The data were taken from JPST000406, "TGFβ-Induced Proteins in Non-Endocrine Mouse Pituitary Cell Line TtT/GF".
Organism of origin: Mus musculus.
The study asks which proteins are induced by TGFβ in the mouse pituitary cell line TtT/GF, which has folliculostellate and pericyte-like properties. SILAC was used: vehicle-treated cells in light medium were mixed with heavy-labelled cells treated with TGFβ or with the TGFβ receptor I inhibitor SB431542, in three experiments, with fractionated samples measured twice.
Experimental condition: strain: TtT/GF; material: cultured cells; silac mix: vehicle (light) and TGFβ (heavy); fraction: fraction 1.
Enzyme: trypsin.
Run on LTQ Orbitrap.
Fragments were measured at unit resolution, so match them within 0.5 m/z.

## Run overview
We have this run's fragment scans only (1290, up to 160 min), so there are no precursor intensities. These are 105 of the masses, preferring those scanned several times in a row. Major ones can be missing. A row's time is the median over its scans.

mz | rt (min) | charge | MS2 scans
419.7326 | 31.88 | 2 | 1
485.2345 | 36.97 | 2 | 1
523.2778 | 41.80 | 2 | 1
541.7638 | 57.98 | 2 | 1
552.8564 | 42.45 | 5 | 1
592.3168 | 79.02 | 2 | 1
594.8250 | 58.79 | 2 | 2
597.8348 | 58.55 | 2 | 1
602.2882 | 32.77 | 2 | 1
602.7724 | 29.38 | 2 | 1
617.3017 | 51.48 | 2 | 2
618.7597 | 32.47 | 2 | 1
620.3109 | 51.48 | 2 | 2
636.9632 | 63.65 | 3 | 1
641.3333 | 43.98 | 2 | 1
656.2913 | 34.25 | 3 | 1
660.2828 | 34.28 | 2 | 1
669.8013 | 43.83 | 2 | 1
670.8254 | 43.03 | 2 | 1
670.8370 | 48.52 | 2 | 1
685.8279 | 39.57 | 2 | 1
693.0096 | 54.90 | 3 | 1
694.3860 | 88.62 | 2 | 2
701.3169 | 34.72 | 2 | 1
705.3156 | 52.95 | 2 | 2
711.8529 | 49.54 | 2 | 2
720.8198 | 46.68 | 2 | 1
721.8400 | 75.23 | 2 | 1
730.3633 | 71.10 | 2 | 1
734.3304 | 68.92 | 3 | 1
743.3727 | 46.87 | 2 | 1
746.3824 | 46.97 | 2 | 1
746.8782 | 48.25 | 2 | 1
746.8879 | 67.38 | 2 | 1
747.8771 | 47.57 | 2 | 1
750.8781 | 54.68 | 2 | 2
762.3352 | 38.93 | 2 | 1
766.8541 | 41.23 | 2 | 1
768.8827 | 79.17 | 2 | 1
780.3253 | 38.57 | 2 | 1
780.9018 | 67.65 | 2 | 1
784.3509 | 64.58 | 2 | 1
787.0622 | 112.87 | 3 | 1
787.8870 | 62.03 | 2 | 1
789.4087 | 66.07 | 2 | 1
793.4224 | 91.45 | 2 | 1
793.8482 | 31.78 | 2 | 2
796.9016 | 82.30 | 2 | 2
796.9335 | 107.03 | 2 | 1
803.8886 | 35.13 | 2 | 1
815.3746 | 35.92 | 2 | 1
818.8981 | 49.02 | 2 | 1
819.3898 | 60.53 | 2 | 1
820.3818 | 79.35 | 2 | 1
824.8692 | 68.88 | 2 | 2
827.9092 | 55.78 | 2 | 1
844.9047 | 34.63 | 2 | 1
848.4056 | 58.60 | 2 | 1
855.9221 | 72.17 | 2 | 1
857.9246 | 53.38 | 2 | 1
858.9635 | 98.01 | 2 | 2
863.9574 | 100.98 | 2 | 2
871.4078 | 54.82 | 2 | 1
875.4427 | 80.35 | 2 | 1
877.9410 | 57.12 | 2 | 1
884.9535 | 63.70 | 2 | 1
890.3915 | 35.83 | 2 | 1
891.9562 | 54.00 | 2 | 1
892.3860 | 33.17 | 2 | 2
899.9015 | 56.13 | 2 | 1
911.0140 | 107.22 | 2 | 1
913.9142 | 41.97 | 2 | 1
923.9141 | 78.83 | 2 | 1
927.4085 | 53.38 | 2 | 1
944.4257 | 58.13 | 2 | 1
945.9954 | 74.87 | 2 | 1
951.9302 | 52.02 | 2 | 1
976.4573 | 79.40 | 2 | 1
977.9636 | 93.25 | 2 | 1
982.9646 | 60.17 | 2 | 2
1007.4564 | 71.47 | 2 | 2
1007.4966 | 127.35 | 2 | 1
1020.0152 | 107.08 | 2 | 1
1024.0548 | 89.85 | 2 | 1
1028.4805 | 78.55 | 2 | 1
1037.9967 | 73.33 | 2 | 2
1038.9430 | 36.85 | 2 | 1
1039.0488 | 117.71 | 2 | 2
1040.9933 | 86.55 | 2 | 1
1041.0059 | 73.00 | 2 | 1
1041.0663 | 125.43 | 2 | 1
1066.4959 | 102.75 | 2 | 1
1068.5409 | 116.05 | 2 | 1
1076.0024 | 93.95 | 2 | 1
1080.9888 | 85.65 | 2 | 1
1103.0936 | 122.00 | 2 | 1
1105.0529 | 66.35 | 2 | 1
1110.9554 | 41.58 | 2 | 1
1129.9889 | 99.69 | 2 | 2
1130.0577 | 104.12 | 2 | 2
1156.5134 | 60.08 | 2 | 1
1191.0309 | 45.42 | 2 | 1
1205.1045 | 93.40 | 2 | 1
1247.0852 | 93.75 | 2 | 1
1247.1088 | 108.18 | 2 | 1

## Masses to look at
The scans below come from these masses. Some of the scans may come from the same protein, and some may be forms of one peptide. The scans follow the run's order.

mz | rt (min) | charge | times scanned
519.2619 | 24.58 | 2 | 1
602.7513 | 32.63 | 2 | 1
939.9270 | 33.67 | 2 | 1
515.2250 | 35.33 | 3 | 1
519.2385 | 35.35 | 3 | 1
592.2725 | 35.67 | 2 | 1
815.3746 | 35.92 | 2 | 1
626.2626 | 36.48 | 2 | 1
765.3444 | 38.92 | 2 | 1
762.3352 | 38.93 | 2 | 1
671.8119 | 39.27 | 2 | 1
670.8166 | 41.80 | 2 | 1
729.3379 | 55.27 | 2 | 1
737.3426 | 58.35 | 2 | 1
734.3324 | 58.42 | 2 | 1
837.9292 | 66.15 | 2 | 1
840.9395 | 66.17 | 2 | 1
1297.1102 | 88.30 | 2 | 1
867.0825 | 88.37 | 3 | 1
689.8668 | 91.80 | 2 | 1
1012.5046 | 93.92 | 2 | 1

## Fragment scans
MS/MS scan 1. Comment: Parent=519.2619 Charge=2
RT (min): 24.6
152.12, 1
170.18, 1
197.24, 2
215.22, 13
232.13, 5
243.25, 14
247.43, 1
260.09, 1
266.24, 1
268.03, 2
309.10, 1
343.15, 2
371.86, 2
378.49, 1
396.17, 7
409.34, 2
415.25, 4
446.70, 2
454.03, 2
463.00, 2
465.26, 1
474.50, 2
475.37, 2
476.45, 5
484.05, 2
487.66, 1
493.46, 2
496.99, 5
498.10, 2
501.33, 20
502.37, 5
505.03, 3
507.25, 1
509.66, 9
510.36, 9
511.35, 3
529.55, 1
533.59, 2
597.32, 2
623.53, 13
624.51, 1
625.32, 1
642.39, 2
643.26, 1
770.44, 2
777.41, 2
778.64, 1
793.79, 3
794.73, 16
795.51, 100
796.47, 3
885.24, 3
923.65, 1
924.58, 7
Fragment assignments: 396.17: y3 +QDK[+6.0201] | 623.53: y5 +NI | 795.51: y7 +GD | 924.58: y8 +E | 463.00: y8^2 | 243.25: b2 +LE | 415.25: b4 +GD | 770.44: b7 +NIQ | 215.22: a2 | 501.33: a5 | 510.36: precursor-18^2 | 796.47: y7+i
Best match: LEGDNIQDK[+6.0201] 99%
From: Staphylococcal nuclease domain-containing protein 1 (Snd1, Q78PY7)

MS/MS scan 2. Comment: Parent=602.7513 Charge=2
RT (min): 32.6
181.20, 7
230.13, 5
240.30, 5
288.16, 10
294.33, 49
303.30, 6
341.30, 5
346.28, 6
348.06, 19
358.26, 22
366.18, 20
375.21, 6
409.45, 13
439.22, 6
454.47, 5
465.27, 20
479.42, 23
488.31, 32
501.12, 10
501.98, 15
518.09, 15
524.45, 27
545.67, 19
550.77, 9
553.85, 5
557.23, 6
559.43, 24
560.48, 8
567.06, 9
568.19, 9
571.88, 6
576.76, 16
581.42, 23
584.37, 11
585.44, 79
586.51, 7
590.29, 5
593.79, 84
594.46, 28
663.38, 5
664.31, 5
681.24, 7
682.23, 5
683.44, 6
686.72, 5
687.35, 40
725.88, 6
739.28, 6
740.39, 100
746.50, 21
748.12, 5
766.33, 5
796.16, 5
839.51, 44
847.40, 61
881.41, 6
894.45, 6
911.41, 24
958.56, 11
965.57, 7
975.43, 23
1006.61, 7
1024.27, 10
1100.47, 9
Fragment assignments: 181.20: y1 +R[+6.0201] | 294.33: y2 +I | 409.45: y3 +D | 524.45: y4 +D | 687.35: y5 +Y | 847.40: y6 +C[+57.0215] | 975.43: y7 +Q | 488.31: y7^2 | 545.67: y8^2 +D | 230.13: b2 +ND | 358.26: b3 +Q | 518.09: b4 +C[+57.0215] | 681.24: b5 +Y | 796.16: b6 +D | 911.41: b7 +D | 1024.27: b8 +I | 958.56: y7-17 | 479.42: y7-18^2 | 341.30: b3-17 | 501.12: b4-17 | 663.38: b5-18 | 664.31: b5-17 | 894.45: b7-17 | 1006.61: b8-18 | 593.79: precursor-18^2
Best match: NDQC[+57.0215]YDDIR[+6.0201] 99%
From: Coronin-1C (Coro1c, Q9WUM4)

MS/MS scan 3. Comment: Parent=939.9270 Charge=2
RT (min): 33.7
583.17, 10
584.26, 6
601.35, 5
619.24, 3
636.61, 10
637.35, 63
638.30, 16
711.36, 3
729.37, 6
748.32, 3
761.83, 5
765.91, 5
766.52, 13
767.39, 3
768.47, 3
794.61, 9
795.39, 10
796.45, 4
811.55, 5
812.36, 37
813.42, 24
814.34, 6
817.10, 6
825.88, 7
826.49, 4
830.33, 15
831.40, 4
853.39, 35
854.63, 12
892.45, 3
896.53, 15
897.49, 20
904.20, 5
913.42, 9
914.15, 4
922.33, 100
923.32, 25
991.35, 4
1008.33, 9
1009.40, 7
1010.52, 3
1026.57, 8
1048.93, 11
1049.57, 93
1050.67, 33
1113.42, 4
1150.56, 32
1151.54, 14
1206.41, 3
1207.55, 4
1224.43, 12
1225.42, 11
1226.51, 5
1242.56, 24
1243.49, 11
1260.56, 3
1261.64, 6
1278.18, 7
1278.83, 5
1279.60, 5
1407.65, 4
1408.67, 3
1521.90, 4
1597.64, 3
Fragment assignments: 637.35: y5 | 766.52: y6 +E | 853.39: y7 +S | 1049.57: y9 +PV | 1150.56: y10 +T | 1407.65: y12 +EQ | 825.88: y14^2 +EN | 601.35: b5 | 729.37: b6 +Q | 830.33: b7 +T | 1026.57: b9 +PV | 1113.42: b10 +S | 1242.56: b11 +E | 1597.64: b14 +PEE | 619.24: y5-18 | 748.32: y6-18 | 1260.56: y11-18 | 1261.64: y11-17 | 583.17: b5-18 | 711.36: b6-18 | 812.36: b7-18 | 638.30: y5+i | 767.39: y6+i | 831.40: b7+i | 1050.67: y9+i | 1151.54: y10+i | 1243.49: b11+i | 1408.67: y12+i
Best match: EVENEQTPVSEPEEEK[+6.0201] 99%
From: Band 4.1-like protein 2 (Epb41l2, O70318)

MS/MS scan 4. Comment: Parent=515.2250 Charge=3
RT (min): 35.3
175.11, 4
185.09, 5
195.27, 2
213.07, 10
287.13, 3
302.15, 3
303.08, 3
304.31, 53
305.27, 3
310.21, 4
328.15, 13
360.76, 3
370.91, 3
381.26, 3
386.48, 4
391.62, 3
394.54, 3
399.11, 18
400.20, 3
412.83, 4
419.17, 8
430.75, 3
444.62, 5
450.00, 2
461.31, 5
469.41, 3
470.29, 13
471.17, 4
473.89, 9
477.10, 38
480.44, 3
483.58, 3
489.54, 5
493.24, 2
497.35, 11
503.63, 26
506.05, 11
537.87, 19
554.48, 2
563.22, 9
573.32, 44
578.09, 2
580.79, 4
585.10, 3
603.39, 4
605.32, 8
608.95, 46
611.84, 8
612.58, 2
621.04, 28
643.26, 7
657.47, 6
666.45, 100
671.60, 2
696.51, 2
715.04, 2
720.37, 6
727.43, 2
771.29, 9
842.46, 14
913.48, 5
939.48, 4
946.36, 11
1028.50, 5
Fragment assignments: 175.11: y1 +R | 304.31: y2 +E | 419.17: y3 +D | 605.32: y4 +W | 720.37: y5 +D | 946.36: y7 +PE | 473.89: y7^2 | 537.87: y8^2 +K | 573.32: y9^2 +A | 608.95: y10^2 +A | 666.45: y11^2 +D | 715.04: y12^2 +P | 477.10: y12^3 | 213.07: b2 +DP | 328.15: b3 +D | 399.11: b4 +A | 412.83: b8^2 | 939.48: b9 +D | 563.22: b10^2 +W | 621.04: b11^2 +D | 287.13: y2-17 | 310.21: b3-18 | 381.26: b4-18 | 611.84: b11-18^2 | 185.09: a2 | 470.29: b5 or b9^2 | 400.20: b4+i
Best match: DPDAAKPEDWDER 99%
From: Calreticulin (Calr, P14211)

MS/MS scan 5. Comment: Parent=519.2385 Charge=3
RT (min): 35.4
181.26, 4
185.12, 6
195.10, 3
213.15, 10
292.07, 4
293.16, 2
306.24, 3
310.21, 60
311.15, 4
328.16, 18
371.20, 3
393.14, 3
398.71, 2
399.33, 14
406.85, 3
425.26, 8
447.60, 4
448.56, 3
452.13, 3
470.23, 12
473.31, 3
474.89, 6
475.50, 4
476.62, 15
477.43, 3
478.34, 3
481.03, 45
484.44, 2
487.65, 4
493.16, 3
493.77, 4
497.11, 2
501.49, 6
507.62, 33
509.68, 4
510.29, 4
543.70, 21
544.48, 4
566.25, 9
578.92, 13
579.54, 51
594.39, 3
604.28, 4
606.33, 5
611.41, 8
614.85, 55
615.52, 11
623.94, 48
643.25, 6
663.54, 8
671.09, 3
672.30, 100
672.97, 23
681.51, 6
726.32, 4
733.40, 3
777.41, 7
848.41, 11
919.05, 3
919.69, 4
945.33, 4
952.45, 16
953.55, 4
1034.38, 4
Relative to scan 4, the neutral mass is about 12.04 Da heavier. The peaks in common include scan 4's b2, b3 and b4. Shifted by that mass, divided by the ion's charge: that scan's y8^2 to 543.70, y9^2 to 579.54, y10^2 to 614.85, y11^2 to 672.30, y12^3 to 481.03.
Fragment assignments: 181.26: y1 +R[+6.0201] | 310.21: y2 +E | 425.26: y3 +D | 611.41: y4 +W | 726.32: y5 +D | 952.45: y7 +PE | 476.62: y7^2 | 543.70: y8^2 +K[+6.0201] | 579.54: y9^2 +A | 614.85: y10^2 +A | 672.30: y11^2 +D | 481.03: y12^3 +P | 213.15: b2 +DP | 328.16: b3 +D | 399.33: b4 +A | 470.23: b5 +A | 604.28: b6 +K[+6.0201] | 473.31: b9^2 +PED | 566.25: b10^2 +W | 623.94: b11^2 +D | 663.54: y11-18^2 | 195.10: b2-18 | 185.12: a2 | 953.55: y7+i
Best match: DPDAAK[+6.0201]PEDWDER[+6.0201] 99%
From: Calreticulin (Calr, P14211)

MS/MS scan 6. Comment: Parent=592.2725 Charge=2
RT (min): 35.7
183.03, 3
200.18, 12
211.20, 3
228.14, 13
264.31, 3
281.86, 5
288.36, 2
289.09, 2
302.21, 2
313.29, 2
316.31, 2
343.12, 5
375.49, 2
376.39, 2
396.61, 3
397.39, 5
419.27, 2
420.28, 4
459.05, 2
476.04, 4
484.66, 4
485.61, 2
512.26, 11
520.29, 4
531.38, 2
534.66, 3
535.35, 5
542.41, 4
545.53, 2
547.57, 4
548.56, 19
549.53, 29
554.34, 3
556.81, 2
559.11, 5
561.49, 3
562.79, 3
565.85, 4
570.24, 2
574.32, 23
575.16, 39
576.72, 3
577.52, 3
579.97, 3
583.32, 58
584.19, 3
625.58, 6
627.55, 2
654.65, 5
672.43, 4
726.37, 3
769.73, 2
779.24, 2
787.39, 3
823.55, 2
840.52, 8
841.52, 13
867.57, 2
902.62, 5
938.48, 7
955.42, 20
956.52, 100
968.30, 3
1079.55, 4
Fragment assignments: 397.39: y3 +DEK[+6.0201] | 512.26: y4 +D | 313.29: y5^2 +I | 726.37: y6 +T | 841.52: y7 +D | 956.52: y8 +D | 228.14: b2 +NL | 343.12: b3 +D | 672.43: b6 +DTI | 787.39: b7 +D | 902.62: b8 +D | 264.31: y2-18 | 823.55: y7-18 | 938.48: y8-18 | 211.20: b2-17 | 542.41: b5-17 | 200.18: a2 | 531.38: a5 | 583.32: precursor-18^2
Best match: NLDDTIDDEK[+6.0201] 99%
From: Polyadenylate-binding protein (Pabpc4, Q6PHQ9)

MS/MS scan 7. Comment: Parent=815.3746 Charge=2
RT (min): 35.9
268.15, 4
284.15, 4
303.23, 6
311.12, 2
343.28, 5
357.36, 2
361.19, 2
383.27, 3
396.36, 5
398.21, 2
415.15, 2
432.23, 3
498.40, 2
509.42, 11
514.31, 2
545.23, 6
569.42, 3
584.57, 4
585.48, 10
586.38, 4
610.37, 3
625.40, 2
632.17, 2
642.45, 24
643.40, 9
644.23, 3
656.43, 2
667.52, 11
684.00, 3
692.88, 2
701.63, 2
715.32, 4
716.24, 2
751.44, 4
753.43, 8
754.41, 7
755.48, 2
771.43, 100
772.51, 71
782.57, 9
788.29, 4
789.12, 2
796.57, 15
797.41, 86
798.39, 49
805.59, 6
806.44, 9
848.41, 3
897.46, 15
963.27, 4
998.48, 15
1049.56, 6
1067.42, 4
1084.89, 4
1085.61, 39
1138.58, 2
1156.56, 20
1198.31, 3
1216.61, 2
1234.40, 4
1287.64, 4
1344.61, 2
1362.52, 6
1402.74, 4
Fragment assignments: 268.15: y2 +SR[+6.0201] | 396.36: y3 +Q | 509.42: y4 +L | 610.37: y5 +T | 667.52: y6 +G | 782.57: y7 +D | 897.46: y8 +D | 998.48: y9 +T | 1085.61: y10 +S | 1156.56: y11 +A | 1287.64: y12 +M | 1402.74: y13 +D | 343.28: b3 +LND | 545.23: b5 +MA | 632.17: b6 +S | 848.41: b8 +TD | 963.27: b9 +D | 1362.52: b13 | 1138.58: y11-18 | 715.32: b7-18 | 1216.61: b12-18 | 1344.61: b13-18 | 806.44: precursor-18^2
Best match: LNDMASTDDGTLQSR[+6.0201] 99%
From: Ran-binding protein 3 (Ranbp3, Q9CT10)

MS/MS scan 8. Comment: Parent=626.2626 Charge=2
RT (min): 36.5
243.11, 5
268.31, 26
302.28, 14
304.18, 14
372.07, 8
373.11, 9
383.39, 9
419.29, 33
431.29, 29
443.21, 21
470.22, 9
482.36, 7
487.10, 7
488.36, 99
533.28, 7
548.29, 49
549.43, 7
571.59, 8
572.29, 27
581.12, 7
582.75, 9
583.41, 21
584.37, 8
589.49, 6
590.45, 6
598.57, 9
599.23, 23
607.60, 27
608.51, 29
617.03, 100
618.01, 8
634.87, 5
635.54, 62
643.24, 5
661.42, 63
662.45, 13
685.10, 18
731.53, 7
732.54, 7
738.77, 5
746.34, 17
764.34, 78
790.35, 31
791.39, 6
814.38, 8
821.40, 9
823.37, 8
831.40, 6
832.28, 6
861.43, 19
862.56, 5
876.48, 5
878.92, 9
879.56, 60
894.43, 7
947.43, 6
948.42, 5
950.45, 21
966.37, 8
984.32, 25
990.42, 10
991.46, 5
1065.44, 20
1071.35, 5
Fragment assignments: 268.31: y2 +SR[+6.0201] | 431.29: y3 +Y | 488.36: y4 +G | 635.54: y5 +F | 879.56: y7 +DE | 950.45: y8 +A | 1065.44: y9 +D | 533.28: y9^2 | 302.28: b3 +ADD | 373.11: b4 +A | 821.40: b8 | 984.32: b9 +Y | 1071.35: b10 +S | 861.43: y7-18 | 599.23: b6-18 | 966.37: b9-18 | 470.22: b5-18 or y4-18 | 746.34: b7-18 or y6-18 | 764.34: y6 or b7
Best match: ADDADEFGYSR[+6.0201] 99%
From: Staphylococcal nuclease domain-containing protein 1 (Snd1, Q78PY7)

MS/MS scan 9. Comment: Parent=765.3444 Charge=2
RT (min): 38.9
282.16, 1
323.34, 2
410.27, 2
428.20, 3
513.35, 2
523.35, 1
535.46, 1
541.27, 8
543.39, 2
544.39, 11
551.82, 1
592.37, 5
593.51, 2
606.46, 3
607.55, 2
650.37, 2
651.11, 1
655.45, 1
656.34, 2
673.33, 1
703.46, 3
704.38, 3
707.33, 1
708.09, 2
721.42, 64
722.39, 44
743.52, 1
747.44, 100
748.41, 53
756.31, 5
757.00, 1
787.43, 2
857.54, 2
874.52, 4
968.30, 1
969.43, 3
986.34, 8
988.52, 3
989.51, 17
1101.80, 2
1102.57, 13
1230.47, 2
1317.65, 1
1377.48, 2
Fragment assignments: 544.39: y4 | 673.33: y5 +E | 874.52: y7 +SN | 989.51: y8 +D | 1102.57: y9 +I | 428.20: b4 | 541.27: b5 +I | 986.34: b9 | 282.16: b3-18 | 969.43: b9-17 | 756.31: precursor-18^2
Best match: DPSQIDSNEPYMK[+6.0201] 99%
From: Eukaryotic translation initiation factor 3 subunit I (Eif3i, Q9QZD9)

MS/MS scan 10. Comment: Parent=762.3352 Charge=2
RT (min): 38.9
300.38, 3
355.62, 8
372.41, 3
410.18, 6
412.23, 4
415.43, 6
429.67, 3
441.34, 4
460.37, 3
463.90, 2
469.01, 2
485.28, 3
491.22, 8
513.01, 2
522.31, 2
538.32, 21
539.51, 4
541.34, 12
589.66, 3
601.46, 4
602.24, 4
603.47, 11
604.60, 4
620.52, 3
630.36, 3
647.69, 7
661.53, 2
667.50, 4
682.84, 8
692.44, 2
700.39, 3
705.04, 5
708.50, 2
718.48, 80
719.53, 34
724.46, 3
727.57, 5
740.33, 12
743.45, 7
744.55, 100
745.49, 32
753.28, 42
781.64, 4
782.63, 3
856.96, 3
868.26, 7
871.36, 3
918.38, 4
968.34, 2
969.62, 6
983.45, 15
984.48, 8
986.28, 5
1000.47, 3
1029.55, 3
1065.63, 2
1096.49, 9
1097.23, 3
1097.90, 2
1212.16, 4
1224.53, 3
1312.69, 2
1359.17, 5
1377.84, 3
Relative to scan 9, this peptide measures about 6.02 Da lighter. Recurring here: that scan's b5. Moved by the same mass: that scan's y4 to 538.32, y8 to 983.45, y9 to 1096.49.
Fragment assignments: 441.34: y3 +YMK | 538.32: y4 +P | 983.45: y8 | 1096.49: y9 +I | 1224.53: y10 +Q | 705.04: y12^2 +PS | 541.34: b5 | 743.45: b7 +DS | 410.18: b4-18 | 968.34: b9-18 | 753.28: precursor-18^2 | 539.51: y4+i | 984.48: y8+i
Best match: DPSQIDSNEPYMK 99%
From: Eukaryotic translation initiation factor 3 subunit I (Eif3i, Q9QZD9)

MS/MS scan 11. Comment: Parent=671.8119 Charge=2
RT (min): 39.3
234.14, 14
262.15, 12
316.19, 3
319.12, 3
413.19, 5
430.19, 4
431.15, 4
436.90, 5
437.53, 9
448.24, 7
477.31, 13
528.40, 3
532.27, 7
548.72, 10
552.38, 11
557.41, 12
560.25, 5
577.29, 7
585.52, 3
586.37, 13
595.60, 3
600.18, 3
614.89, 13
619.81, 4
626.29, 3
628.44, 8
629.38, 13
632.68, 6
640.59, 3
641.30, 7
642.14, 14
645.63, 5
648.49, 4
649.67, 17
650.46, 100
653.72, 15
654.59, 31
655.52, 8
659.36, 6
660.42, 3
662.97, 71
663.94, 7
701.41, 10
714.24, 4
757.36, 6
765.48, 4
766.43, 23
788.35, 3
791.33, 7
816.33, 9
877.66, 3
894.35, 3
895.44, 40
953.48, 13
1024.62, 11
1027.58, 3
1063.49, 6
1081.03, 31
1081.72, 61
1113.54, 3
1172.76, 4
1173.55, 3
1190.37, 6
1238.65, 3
Fragment assignments: 437.53: y4 | 552.38: y5 +D | 766.43: y7 +VD | 895.44: y8 +E | 1024.62: y9 +E | 1081.72: y10 +G | 614.89: y11^2 +F | 262.15: b2 +NF | 319.12: b3 +G | 448.24: b4 +E | 577.29: b5 +E | 791.33: b7 +VD | 1190.37: b11 | 1063.49: y10-18 | 430.19: b4-18 | 431.15: b4-17 | 560.25: b5-17 | 659.36: b6-17 | 234.14: a2 | 662.97: precursor-18^2 | 660.42: b6-17+i
Best match: NFGEEVDDGNLK[+6.0201] 99%
From: Polyadenylate-binding protein (Pabpc4, Q6PHQ9)

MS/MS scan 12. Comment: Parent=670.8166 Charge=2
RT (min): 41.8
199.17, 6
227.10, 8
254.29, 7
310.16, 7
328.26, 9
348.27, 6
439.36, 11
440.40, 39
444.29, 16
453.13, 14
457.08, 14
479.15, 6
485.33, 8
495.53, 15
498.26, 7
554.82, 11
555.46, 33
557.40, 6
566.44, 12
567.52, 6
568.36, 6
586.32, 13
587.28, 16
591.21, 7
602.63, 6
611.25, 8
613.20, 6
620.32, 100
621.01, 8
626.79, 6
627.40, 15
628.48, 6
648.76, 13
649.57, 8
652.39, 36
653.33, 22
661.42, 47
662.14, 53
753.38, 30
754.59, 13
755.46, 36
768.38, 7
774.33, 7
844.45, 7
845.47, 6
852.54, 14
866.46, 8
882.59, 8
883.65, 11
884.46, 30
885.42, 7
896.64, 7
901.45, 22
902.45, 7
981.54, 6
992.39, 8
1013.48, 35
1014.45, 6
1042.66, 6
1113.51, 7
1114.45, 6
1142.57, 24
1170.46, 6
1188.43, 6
Fragment assignments: 254.29: y2 +TK[+6.0201] | 440.40: y3 +W | 555.46: y4 +D | 755.46: y6 +SI | 884.46: y7 +E | 1013.48: y8 +E | 1142.57: y9 +E | 620.32: y10^2 +P | 199.17: b2 +TP | 328.26: b3 +E | 586.32: b5 +EE | 901.45: b8 +SID | 1188.43: b10 +WT | 866.46: y7-18 | 310.16: b3-18 | 439.36: b4-18 | 768.38: b7-18 | 1170.46: b10-18 | 662.14: precursor-18^2 | 885.42: y7+i | 902.45: b8+i | 1014.45: y8+i
Best match: TPEEESIDWTK[+6.0201] 99%
From: Vesicular integral-membrane protein VIP36 (Lman2, Q9DBH5)

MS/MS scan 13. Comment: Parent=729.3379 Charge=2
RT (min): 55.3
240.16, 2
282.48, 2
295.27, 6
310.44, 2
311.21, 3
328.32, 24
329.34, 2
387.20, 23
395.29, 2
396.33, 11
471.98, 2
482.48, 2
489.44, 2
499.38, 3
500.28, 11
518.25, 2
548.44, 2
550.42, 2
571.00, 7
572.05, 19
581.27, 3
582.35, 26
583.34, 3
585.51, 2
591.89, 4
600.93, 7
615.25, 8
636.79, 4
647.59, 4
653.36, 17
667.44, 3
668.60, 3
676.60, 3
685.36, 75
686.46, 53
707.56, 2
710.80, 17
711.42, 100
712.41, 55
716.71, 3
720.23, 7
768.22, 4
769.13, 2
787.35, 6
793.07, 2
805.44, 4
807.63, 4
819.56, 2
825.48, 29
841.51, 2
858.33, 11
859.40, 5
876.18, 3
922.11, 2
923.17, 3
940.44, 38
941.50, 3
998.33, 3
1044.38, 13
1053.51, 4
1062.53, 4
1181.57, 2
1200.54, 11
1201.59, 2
Fragment assignments: 295.27: y2 +NR[+6.0201] | 396.33: y3 +T | 582.35: y4 +W | 653.36: y5 +A | 825.48: y7 +GD | 940.44: y8 +D | 1053.51: y9 +L | 1200.54: y10 +F | 600.93: y10^2 | 518.25: b4 | 805.44: b7 +DGD | 1062.53: b9 +AW | 240.16: b2-18 | 387.20: b3-18 | 500.28: b4-18 | 615.25: b5-18 | 787.35: b7-18 | 858.33: b8-18 | 1044.38: b9-18 | 583.34: y4+i | 941.50: y8+i | 1201.59: y10+i
Best match: EQFLDGDAWTNR[+6.0201] 99%
From: Calreticulin (Calr, P14211)

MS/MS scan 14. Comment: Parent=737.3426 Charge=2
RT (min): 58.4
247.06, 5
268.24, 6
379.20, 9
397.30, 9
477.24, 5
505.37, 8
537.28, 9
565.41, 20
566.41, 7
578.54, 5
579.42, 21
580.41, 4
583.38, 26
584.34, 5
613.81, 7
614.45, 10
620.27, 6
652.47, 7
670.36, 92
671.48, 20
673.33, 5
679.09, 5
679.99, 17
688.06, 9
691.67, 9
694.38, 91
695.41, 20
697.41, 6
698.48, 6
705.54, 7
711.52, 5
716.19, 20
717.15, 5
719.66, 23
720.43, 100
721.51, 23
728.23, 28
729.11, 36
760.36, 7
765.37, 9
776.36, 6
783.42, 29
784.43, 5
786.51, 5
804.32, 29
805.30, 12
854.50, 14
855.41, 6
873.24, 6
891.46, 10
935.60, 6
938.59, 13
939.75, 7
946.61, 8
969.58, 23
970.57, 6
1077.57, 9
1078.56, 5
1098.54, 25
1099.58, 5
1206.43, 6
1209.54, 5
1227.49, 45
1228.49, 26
Fragment assignments: 268.24: y2 +DK[+6.0201] | 397.30: y3 +E | 583.38: y4 +W | 670.36: y5 +S | 783.42: y6 +L | 854.50: y7 +A | 969.58: y8 +D | 1098.54: y9 +E | 1227.49: y10 +E | 614.45: y10^2 | 688.06: y11^2 +F | 247.06: b2 +VF | 505.37: b4 +EE | 620.27: b5 +D | 804.32: b7 +AL | 891.46: b8 +S | 1077.57: b9 +W | 1206.43: b10 +E | 379.20: y3-18 | 565.41: y4-18 | 765.37: y6-18 | 1209.54: y10-18 | 673.33: b6-18 | 786.51: b7-18 | 477.24: a4 | 728.23: precursor-18^2 | 566.41: y4-18+i | 584.34: y4+i | 671.48: y5+i | 784.43: y6+i | 805.30: b7+i | 855.41: y7+i | 970.57: y8+i | 1078.56: b9+i | 1099.58: y9+i | 1228.49: y10+i
Best match: VFEEDALSWEDK[+6.0201] 99%
From: Cytoplasmic dynein 1 heavy chain 1 (Dync1h1, Q9JHU4)

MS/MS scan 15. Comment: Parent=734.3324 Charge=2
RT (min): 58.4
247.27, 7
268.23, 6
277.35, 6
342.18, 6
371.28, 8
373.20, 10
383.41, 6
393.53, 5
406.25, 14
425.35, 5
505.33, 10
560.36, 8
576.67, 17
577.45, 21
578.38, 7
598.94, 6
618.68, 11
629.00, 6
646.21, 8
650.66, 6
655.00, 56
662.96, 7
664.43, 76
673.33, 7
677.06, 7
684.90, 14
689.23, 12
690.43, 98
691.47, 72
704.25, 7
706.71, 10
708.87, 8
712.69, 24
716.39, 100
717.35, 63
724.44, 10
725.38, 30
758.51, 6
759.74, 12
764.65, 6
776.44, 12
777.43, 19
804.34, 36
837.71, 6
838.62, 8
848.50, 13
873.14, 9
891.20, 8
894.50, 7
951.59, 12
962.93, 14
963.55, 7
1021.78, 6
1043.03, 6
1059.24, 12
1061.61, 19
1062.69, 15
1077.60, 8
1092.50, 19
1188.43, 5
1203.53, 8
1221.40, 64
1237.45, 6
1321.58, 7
Relative to scan 14, this peptide measures about 6.02 Da lighter. Shared peaks include that scan's b2, b4, b7 and b9. Shifted by that mass: that scan's y4 to 577.45, y5 to 664.43, y6 to 777.43, y7 to 848.50, y8 to 963.55.
Fragment assignments: 577.45: y4 | 664.43: y5 +S | 777.43: y6 +L | 848.50: y7 +A | 963.55: y8 +D | 1092.50: y9 +E | 1221.40: y10 +E | 684.90: y11^2 +F | 247.27: b2 +VF | 505.33: b4 +EE | 804.34: b7 +DAL | 1077.60: b9 +SW | 1321.58: b11 +ED | 373.20: y3-18 | 560.36: y4-17 | 646.21: y5-18 | 1203.53: y10-18 | 673.33: b6-18 | 1188.43: b10-18 | 776.44: a7 | 725.38: precursor-18^2 | 578.38: y4+i
Best match: VFEEDALSWEDK 99%
From: Cytoplasmic dynein 1 heavy chain 1 (Dync1h1, Q9JHU4)

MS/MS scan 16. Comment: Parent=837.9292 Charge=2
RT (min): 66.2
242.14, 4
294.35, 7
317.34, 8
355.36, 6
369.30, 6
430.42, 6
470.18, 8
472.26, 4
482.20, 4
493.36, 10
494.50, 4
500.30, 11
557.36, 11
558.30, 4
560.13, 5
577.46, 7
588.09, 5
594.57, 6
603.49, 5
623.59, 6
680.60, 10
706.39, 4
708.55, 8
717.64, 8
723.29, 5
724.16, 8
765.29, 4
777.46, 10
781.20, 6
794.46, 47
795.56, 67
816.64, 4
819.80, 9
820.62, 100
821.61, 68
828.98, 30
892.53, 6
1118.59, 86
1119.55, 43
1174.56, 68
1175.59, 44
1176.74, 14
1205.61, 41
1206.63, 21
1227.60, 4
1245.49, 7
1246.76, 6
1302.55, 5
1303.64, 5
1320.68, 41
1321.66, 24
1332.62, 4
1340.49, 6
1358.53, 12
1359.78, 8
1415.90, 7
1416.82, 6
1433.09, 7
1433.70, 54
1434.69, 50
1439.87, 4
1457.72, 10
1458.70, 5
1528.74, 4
Fragment assignments: 317.34: y3 +VAK | 430.42: y4 +I | 577.46: y5 +F | 706.39: y6 +E | 777.46: y7 +A | 892.53: y8 +D | 1118.59: y10 +PE | 1205.61: y11 +S | 603.49: y11^2 | 1320.68: y12 +D | 1433.70: y13 +L | 717.64: y13^2 | 242.14: b2 +LQ | 355.36: b3 +L | 470.18: b4 +D | 557.36: b5 +S | 1245.49: b11 | 1358.53: b12 +I | 1457.72: b13 +V | 1528.74: b14 +A | 1302.55: y12-18 | 1303.64: y12-17 | 708.55: y13-18^2 | 765.29: b7-18 | 1227.60: b11-18 | 828.98: precursor-18^2 | 558.30: b5+i | 1119.55: y10+i | 1206.63: y11+i | 1321.66: y12+i | 1434.69: y13+i | 1458.70: b13+i
Best match: LQLDSPEDAEFIVAK 99%
From: 26S proteasome non-ATPase regulatory subunit 3 (Psmd3, P14685)

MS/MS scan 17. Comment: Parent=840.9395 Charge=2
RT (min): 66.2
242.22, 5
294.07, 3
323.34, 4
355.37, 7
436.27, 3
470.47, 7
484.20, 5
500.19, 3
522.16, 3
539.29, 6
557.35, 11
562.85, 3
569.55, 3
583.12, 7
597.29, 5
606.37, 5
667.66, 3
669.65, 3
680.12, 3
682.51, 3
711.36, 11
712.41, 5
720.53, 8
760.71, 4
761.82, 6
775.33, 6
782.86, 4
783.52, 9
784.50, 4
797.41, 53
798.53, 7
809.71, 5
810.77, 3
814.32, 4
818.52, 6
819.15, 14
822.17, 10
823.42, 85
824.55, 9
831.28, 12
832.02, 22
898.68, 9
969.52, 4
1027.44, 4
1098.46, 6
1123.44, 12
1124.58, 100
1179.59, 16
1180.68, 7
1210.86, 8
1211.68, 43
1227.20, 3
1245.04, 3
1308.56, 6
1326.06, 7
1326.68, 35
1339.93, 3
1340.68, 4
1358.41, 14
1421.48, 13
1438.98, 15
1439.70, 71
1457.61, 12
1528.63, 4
Compared with scan 16, this peptide measures about 6.02 Da heavier. Shared peaks include scan 16's b2, b3, b4, b5, b12, b13 and b14. Moved by the same mass: scan 16's y3 to 323.34, y4 to 436.27, y8 to 898.68, y10 to 1124.58, y11 to 1211.68.
Fragment assignments: 323.34: y3 +VAK[+6.0201] | 436.27: y4 +I | 898.68: y8 | 1027.44: y9 +E | 1124.58: y10 +P | 562.85: y10^2 | 1211.68: y11 +S | 606.37: y11^2 | 1326.68: y12 +D | 1439.70: y13 +L | 720.53: y13^2 | 242.22: b2 +LQ | 355.37: b3 +L | 470.47: b4 +D | 557.35: b5 +S | 969.52: b9 | 1098.46: b10 +E | 1358.41: b12 +FI | 1457.61: b13 +V | 1528.63: b14 +A | 1308.56: y12-18 | 711.36: y13-18^2 | 539.29: b5-18 | 1340.68: b12-18 | 783.52: y7 or b7 | 832.02: precursor-18^2
Best match: LQLDSPEDAEFIVAK[+6.0201] 99%
From: 26S proteasome non-ATPase regulatory subunit 3 (Psmd3, P14685)

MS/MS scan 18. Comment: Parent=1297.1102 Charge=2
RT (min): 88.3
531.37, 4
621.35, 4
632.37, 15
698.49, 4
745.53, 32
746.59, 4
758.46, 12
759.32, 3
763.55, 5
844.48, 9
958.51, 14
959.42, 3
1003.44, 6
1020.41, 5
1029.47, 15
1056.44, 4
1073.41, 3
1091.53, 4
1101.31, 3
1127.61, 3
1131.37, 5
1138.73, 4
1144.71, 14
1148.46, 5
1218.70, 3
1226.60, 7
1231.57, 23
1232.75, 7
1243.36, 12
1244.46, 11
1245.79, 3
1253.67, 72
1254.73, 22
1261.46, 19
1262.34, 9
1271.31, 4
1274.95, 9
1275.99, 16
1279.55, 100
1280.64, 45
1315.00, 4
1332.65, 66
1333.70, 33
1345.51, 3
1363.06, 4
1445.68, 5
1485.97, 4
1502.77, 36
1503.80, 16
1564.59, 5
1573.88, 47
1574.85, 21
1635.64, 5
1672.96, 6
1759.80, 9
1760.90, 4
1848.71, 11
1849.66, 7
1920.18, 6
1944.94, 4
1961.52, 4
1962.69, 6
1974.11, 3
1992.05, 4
Fragment assignments: 531.37: y4 | 632.37: y5 +T | 745.53: y6 +L | 844.48: y7 +V | 958.51: y8 +N | 1029.47: y9 +A | 1144.71: y10 +D | 1231.57: y11 +S | 1332.65: y12 +T | 1445.68: y13 +I | 1502.77: y14 +G | 1573.88: y15 +A | 1672.96: y16 +V | 1759.80: y17 +S | 1020.41: b9 | 1091.53: b10 +A | 1148.46: b11 +G | 1261.46: b12 +I | 1564.59: b15 +TSD | 1635.64: b16 +A | 1848.71: b18 +NV | 1127.61: y10-17 | 1003.44: b9-17 | 1073.41: b10-18 | 1131.37: b11-17 | 1243.36: b12-18 | 1345.51: b13-17 | 1944.94: b19-17 | 746.59: y6+i | 959.42: y8+i | 1232.75: y11+i | 1262.34: b12+i | 1333.70: y12+i | 1503.80: y14+i | 1574.85: y15+i | 1760.90: y17+i | 1849.66: b18+i
Best match: LNEDMAC[+57.0215]SVAGITSDANVLTNELR 99%
From: Proteasome subunit alpha type-4 (Psma4, Q9R1P0)

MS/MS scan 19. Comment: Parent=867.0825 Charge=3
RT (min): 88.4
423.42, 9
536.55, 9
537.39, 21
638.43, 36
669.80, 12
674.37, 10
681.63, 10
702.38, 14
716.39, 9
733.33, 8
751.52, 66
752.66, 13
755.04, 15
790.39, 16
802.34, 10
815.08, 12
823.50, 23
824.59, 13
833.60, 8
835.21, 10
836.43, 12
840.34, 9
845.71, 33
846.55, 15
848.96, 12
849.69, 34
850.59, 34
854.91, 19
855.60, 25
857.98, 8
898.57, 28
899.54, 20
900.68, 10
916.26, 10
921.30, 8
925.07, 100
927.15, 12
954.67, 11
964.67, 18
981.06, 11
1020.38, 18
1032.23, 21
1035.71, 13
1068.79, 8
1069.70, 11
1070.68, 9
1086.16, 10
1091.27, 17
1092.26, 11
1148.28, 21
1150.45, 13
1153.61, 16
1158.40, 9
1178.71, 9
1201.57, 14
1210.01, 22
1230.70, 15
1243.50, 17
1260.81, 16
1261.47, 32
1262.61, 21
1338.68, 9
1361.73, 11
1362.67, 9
Compared with scan 18, this peptide measures about 6.02 Da heavier. The peaks in common include that scan's b9 and b12. Shifted by that mass: that scan's y4 to 537.39, y5 to 638.43, y6 to 751.52, y7 to 850.59, y8 to 964.67.
Fragment assignments: 423.42: y3 +ELR[+6.0201] | 537.39: y4 +N | 638.43: y5 +T | 751.52: y6 +L | 850.59: y7 +V | 964.67: y8 +N | 1035.71: y9 +A | 1338.68: y12 +TSD | 669.80: y12^2 | 755.04: y14^2 +GI | 790.39: y15^2 +A | 840.34: y16^2 +V | 674.37: b6 | 921.30: b8 +C[+57.0215]S | 1020.38: b9 +V | 1261.47: b12 +AGI | 925.07: b18^2 | 1032.23: b20^2 +LT | 1153.61: b22^2 +NE | 733.33: y6-18 | 833.60: y7-17 | 1243.50: y23^2 or b12-18 | 752.66: y6+i | 1262.61: b12+i
Best match: LNEDMAC[+57.0215]SVAGITSDANVLTNELR[+6.0201] 99%
From: Proteasome subunit alpha type-4 (Psma4, Q9R1P0)

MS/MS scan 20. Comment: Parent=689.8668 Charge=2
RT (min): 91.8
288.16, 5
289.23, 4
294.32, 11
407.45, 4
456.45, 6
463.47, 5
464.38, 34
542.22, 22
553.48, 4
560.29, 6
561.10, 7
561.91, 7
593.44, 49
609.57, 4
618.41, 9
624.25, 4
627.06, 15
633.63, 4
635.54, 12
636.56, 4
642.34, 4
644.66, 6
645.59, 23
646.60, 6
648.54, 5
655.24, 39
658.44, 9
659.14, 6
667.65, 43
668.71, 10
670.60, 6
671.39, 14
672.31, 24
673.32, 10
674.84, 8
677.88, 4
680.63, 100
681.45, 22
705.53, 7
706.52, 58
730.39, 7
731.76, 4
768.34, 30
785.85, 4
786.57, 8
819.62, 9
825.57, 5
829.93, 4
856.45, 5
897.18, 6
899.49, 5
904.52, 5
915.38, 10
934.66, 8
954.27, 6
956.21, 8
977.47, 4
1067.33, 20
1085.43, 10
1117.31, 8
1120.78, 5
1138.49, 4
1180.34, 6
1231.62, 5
Fragment assignments: 294.32: y2 +IR[+6.0201] | 407.45: y3 +L | 464.38: y4 +G | 593.44: y5 +E | 706.52: y6 +I | 819.62: y7 +I | 934.66: y8 +D | 1120.78: y9 +W | 560.29: b4 | 786.57: b6 +II | 915.38: b7 +E | 1085.43: b9 +GL | 542.22: b4-18 | 655.24: b5-18 | 768.34: b6-18 | 680.63: precursor-18^2
Best match: EEWDIIEGLIR[+6.0201] 99%
From: 2,4-dienoyl-CoA reductase [(3E)-enoyl-CoA-producing], mitochondrial (Decr1, Q9CQ62)

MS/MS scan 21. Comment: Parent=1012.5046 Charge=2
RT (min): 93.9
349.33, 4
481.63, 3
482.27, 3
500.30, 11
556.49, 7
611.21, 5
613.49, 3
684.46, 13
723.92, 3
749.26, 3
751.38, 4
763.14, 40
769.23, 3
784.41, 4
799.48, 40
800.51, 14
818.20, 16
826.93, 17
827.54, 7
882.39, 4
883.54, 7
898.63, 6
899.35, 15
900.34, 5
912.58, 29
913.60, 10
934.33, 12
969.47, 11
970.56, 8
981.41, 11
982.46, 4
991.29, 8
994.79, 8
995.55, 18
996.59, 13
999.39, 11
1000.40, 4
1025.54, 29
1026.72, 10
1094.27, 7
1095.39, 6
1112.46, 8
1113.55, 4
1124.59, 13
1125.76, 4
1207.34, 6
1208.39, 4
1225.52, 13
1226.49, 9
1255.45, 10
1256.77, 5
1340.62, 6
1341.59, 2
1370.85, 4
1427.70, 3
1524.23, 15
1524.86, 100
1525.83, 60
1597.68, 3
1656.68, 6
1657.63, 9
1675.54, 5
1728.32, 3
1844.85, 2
Fragment assignments: 556.49: y4 | 684.46: y5 +Q | 799.48: y6 +D | 912.58: y7 +I | 1025.54: y8 +I | 1124.59: y9 +V | 1255.45: y10 +M | 1370.85: y11 +D | 1427.70: y12 +G | 1524.86: y13 +P | 763.14: y13^2 | 826.93: y14^2 +Q | 500.30: b4 | 769.23: b7 +PGD | 999.39: b9 +MV | 1112.46: b10 +I | 1225.52: b11 +I | 1340.62: b12 +D | 818.20: y14-18^2 | 482.27: b4-18 | 751.38: b7-18 | 882.39: b8-18 | 981.41: b9-18 | 1597.68: b14-18 | 800.51: y6+i | 913.60: y7+i | 1000.40: b9+i | 1026.72: y8+i | 1113.55: b10+i | 1125.76: y9+i | 1226.49: b11+i | 1341.59: b12+i | 1525.83: y13+i
Best match: EEIQPGDMVIIDQFIDR[+6.0201] 99%
From: S-methyl-5'-thioadenosine phosphorylase (Mtap, Q9CQ65)

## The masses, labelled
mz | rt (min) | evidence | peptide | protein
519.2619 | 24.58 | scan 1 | LEGDNIQDK[+6.0201] | Snd1
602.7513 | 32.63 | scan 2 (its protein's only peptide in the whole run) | NDQC[+57.0215]YDDIR[+6.0201] | Coro1c (rests on one peptide)
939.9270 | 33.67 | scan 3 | EVENEQTPVSEPEEEK[+6.0201] | Epb41l2
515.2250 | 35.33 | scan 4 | DPDAAKPEDWDER | Calr
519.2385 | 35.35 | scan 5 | DPDAAK[+6.0201]PEDWDER[+6.0201] | Calr
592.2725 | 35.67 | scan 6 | NLDDTIDDEK[+6.0201] | Pabpc4
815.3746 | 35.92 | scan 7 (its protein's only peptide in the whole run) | LNDMASTDDGTLQSR[+6.0201] | Ranbp3 (rests on one peptide)
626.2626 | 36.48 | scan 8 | ADDADEFGYSR[+6.0201] | Snd1
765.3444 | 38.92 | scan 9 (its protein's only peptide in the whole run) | DPSQIDSNEPYMK[+6.0201] | Eif3i (rests on one peptide)
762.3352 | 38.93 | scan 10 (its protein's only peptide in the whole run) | DPSQIDSNEPYMK | Eif3i (rests on one peptide)
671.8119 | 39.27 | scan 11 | NFGEEVDDGNLK[+6.0201] | Pabpc4
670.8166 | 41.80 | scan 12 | TPEEESIDWTK[+6.0201] | Lman2
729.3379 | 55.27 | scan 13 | EQFLDGDAWTNR[+6.0201] | Calr
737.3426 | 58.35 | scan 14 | VFEEDALSWEDK[+6.0201] | Dync1h1
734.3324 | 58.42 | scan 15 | VFEEDALSWEDK | Dync1h1
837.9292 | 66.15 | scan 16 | LQLDSPEDAEFIVAK | Psmd3
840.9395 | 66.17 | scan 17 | LQLDSPEDAEFIVAK[+6.0201] | Psmd3
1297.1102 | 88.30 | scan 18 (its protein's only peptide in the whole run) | LNEDMAC[+57.0215]SVAGITSDANVLTNELR | Psma4 (rests on one peptide)
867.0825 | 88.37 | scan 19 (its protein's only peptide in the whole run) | LNEDMAC[+57.0215]SVAGITSDANVLTNELR[+6.0201] | Psma4 (rests on one peptide)
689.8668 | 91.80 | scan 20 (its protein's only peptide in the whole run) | EEWDIIEGLIR[+6.0201] | Decr1 (rests on one peptide)
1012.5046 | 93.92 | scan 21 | EEIQPGDMVIIDQFIDR[+6.0201] | Mtap

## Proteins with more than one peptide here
- Scans 1 and 8: 2 peptides of Staphylococcal nuclease domain-containing protein 1 (Snd1, Q78PY7). These scans cover residues 378-386 and 900-910 of its 910 residues.
- Scans 4, 5 and 13: 2 peptides of Calreticulin (Calr, P14211). These scans cover residues 25-36 and 210-222 of its 416 residues.
- Scans 6 and 11: 2 peptides of Polyadenylate-binding protein (Pabpc4, Q6PHQ9). These scans cover residues 197-208 and 300-309 of its 660 residues.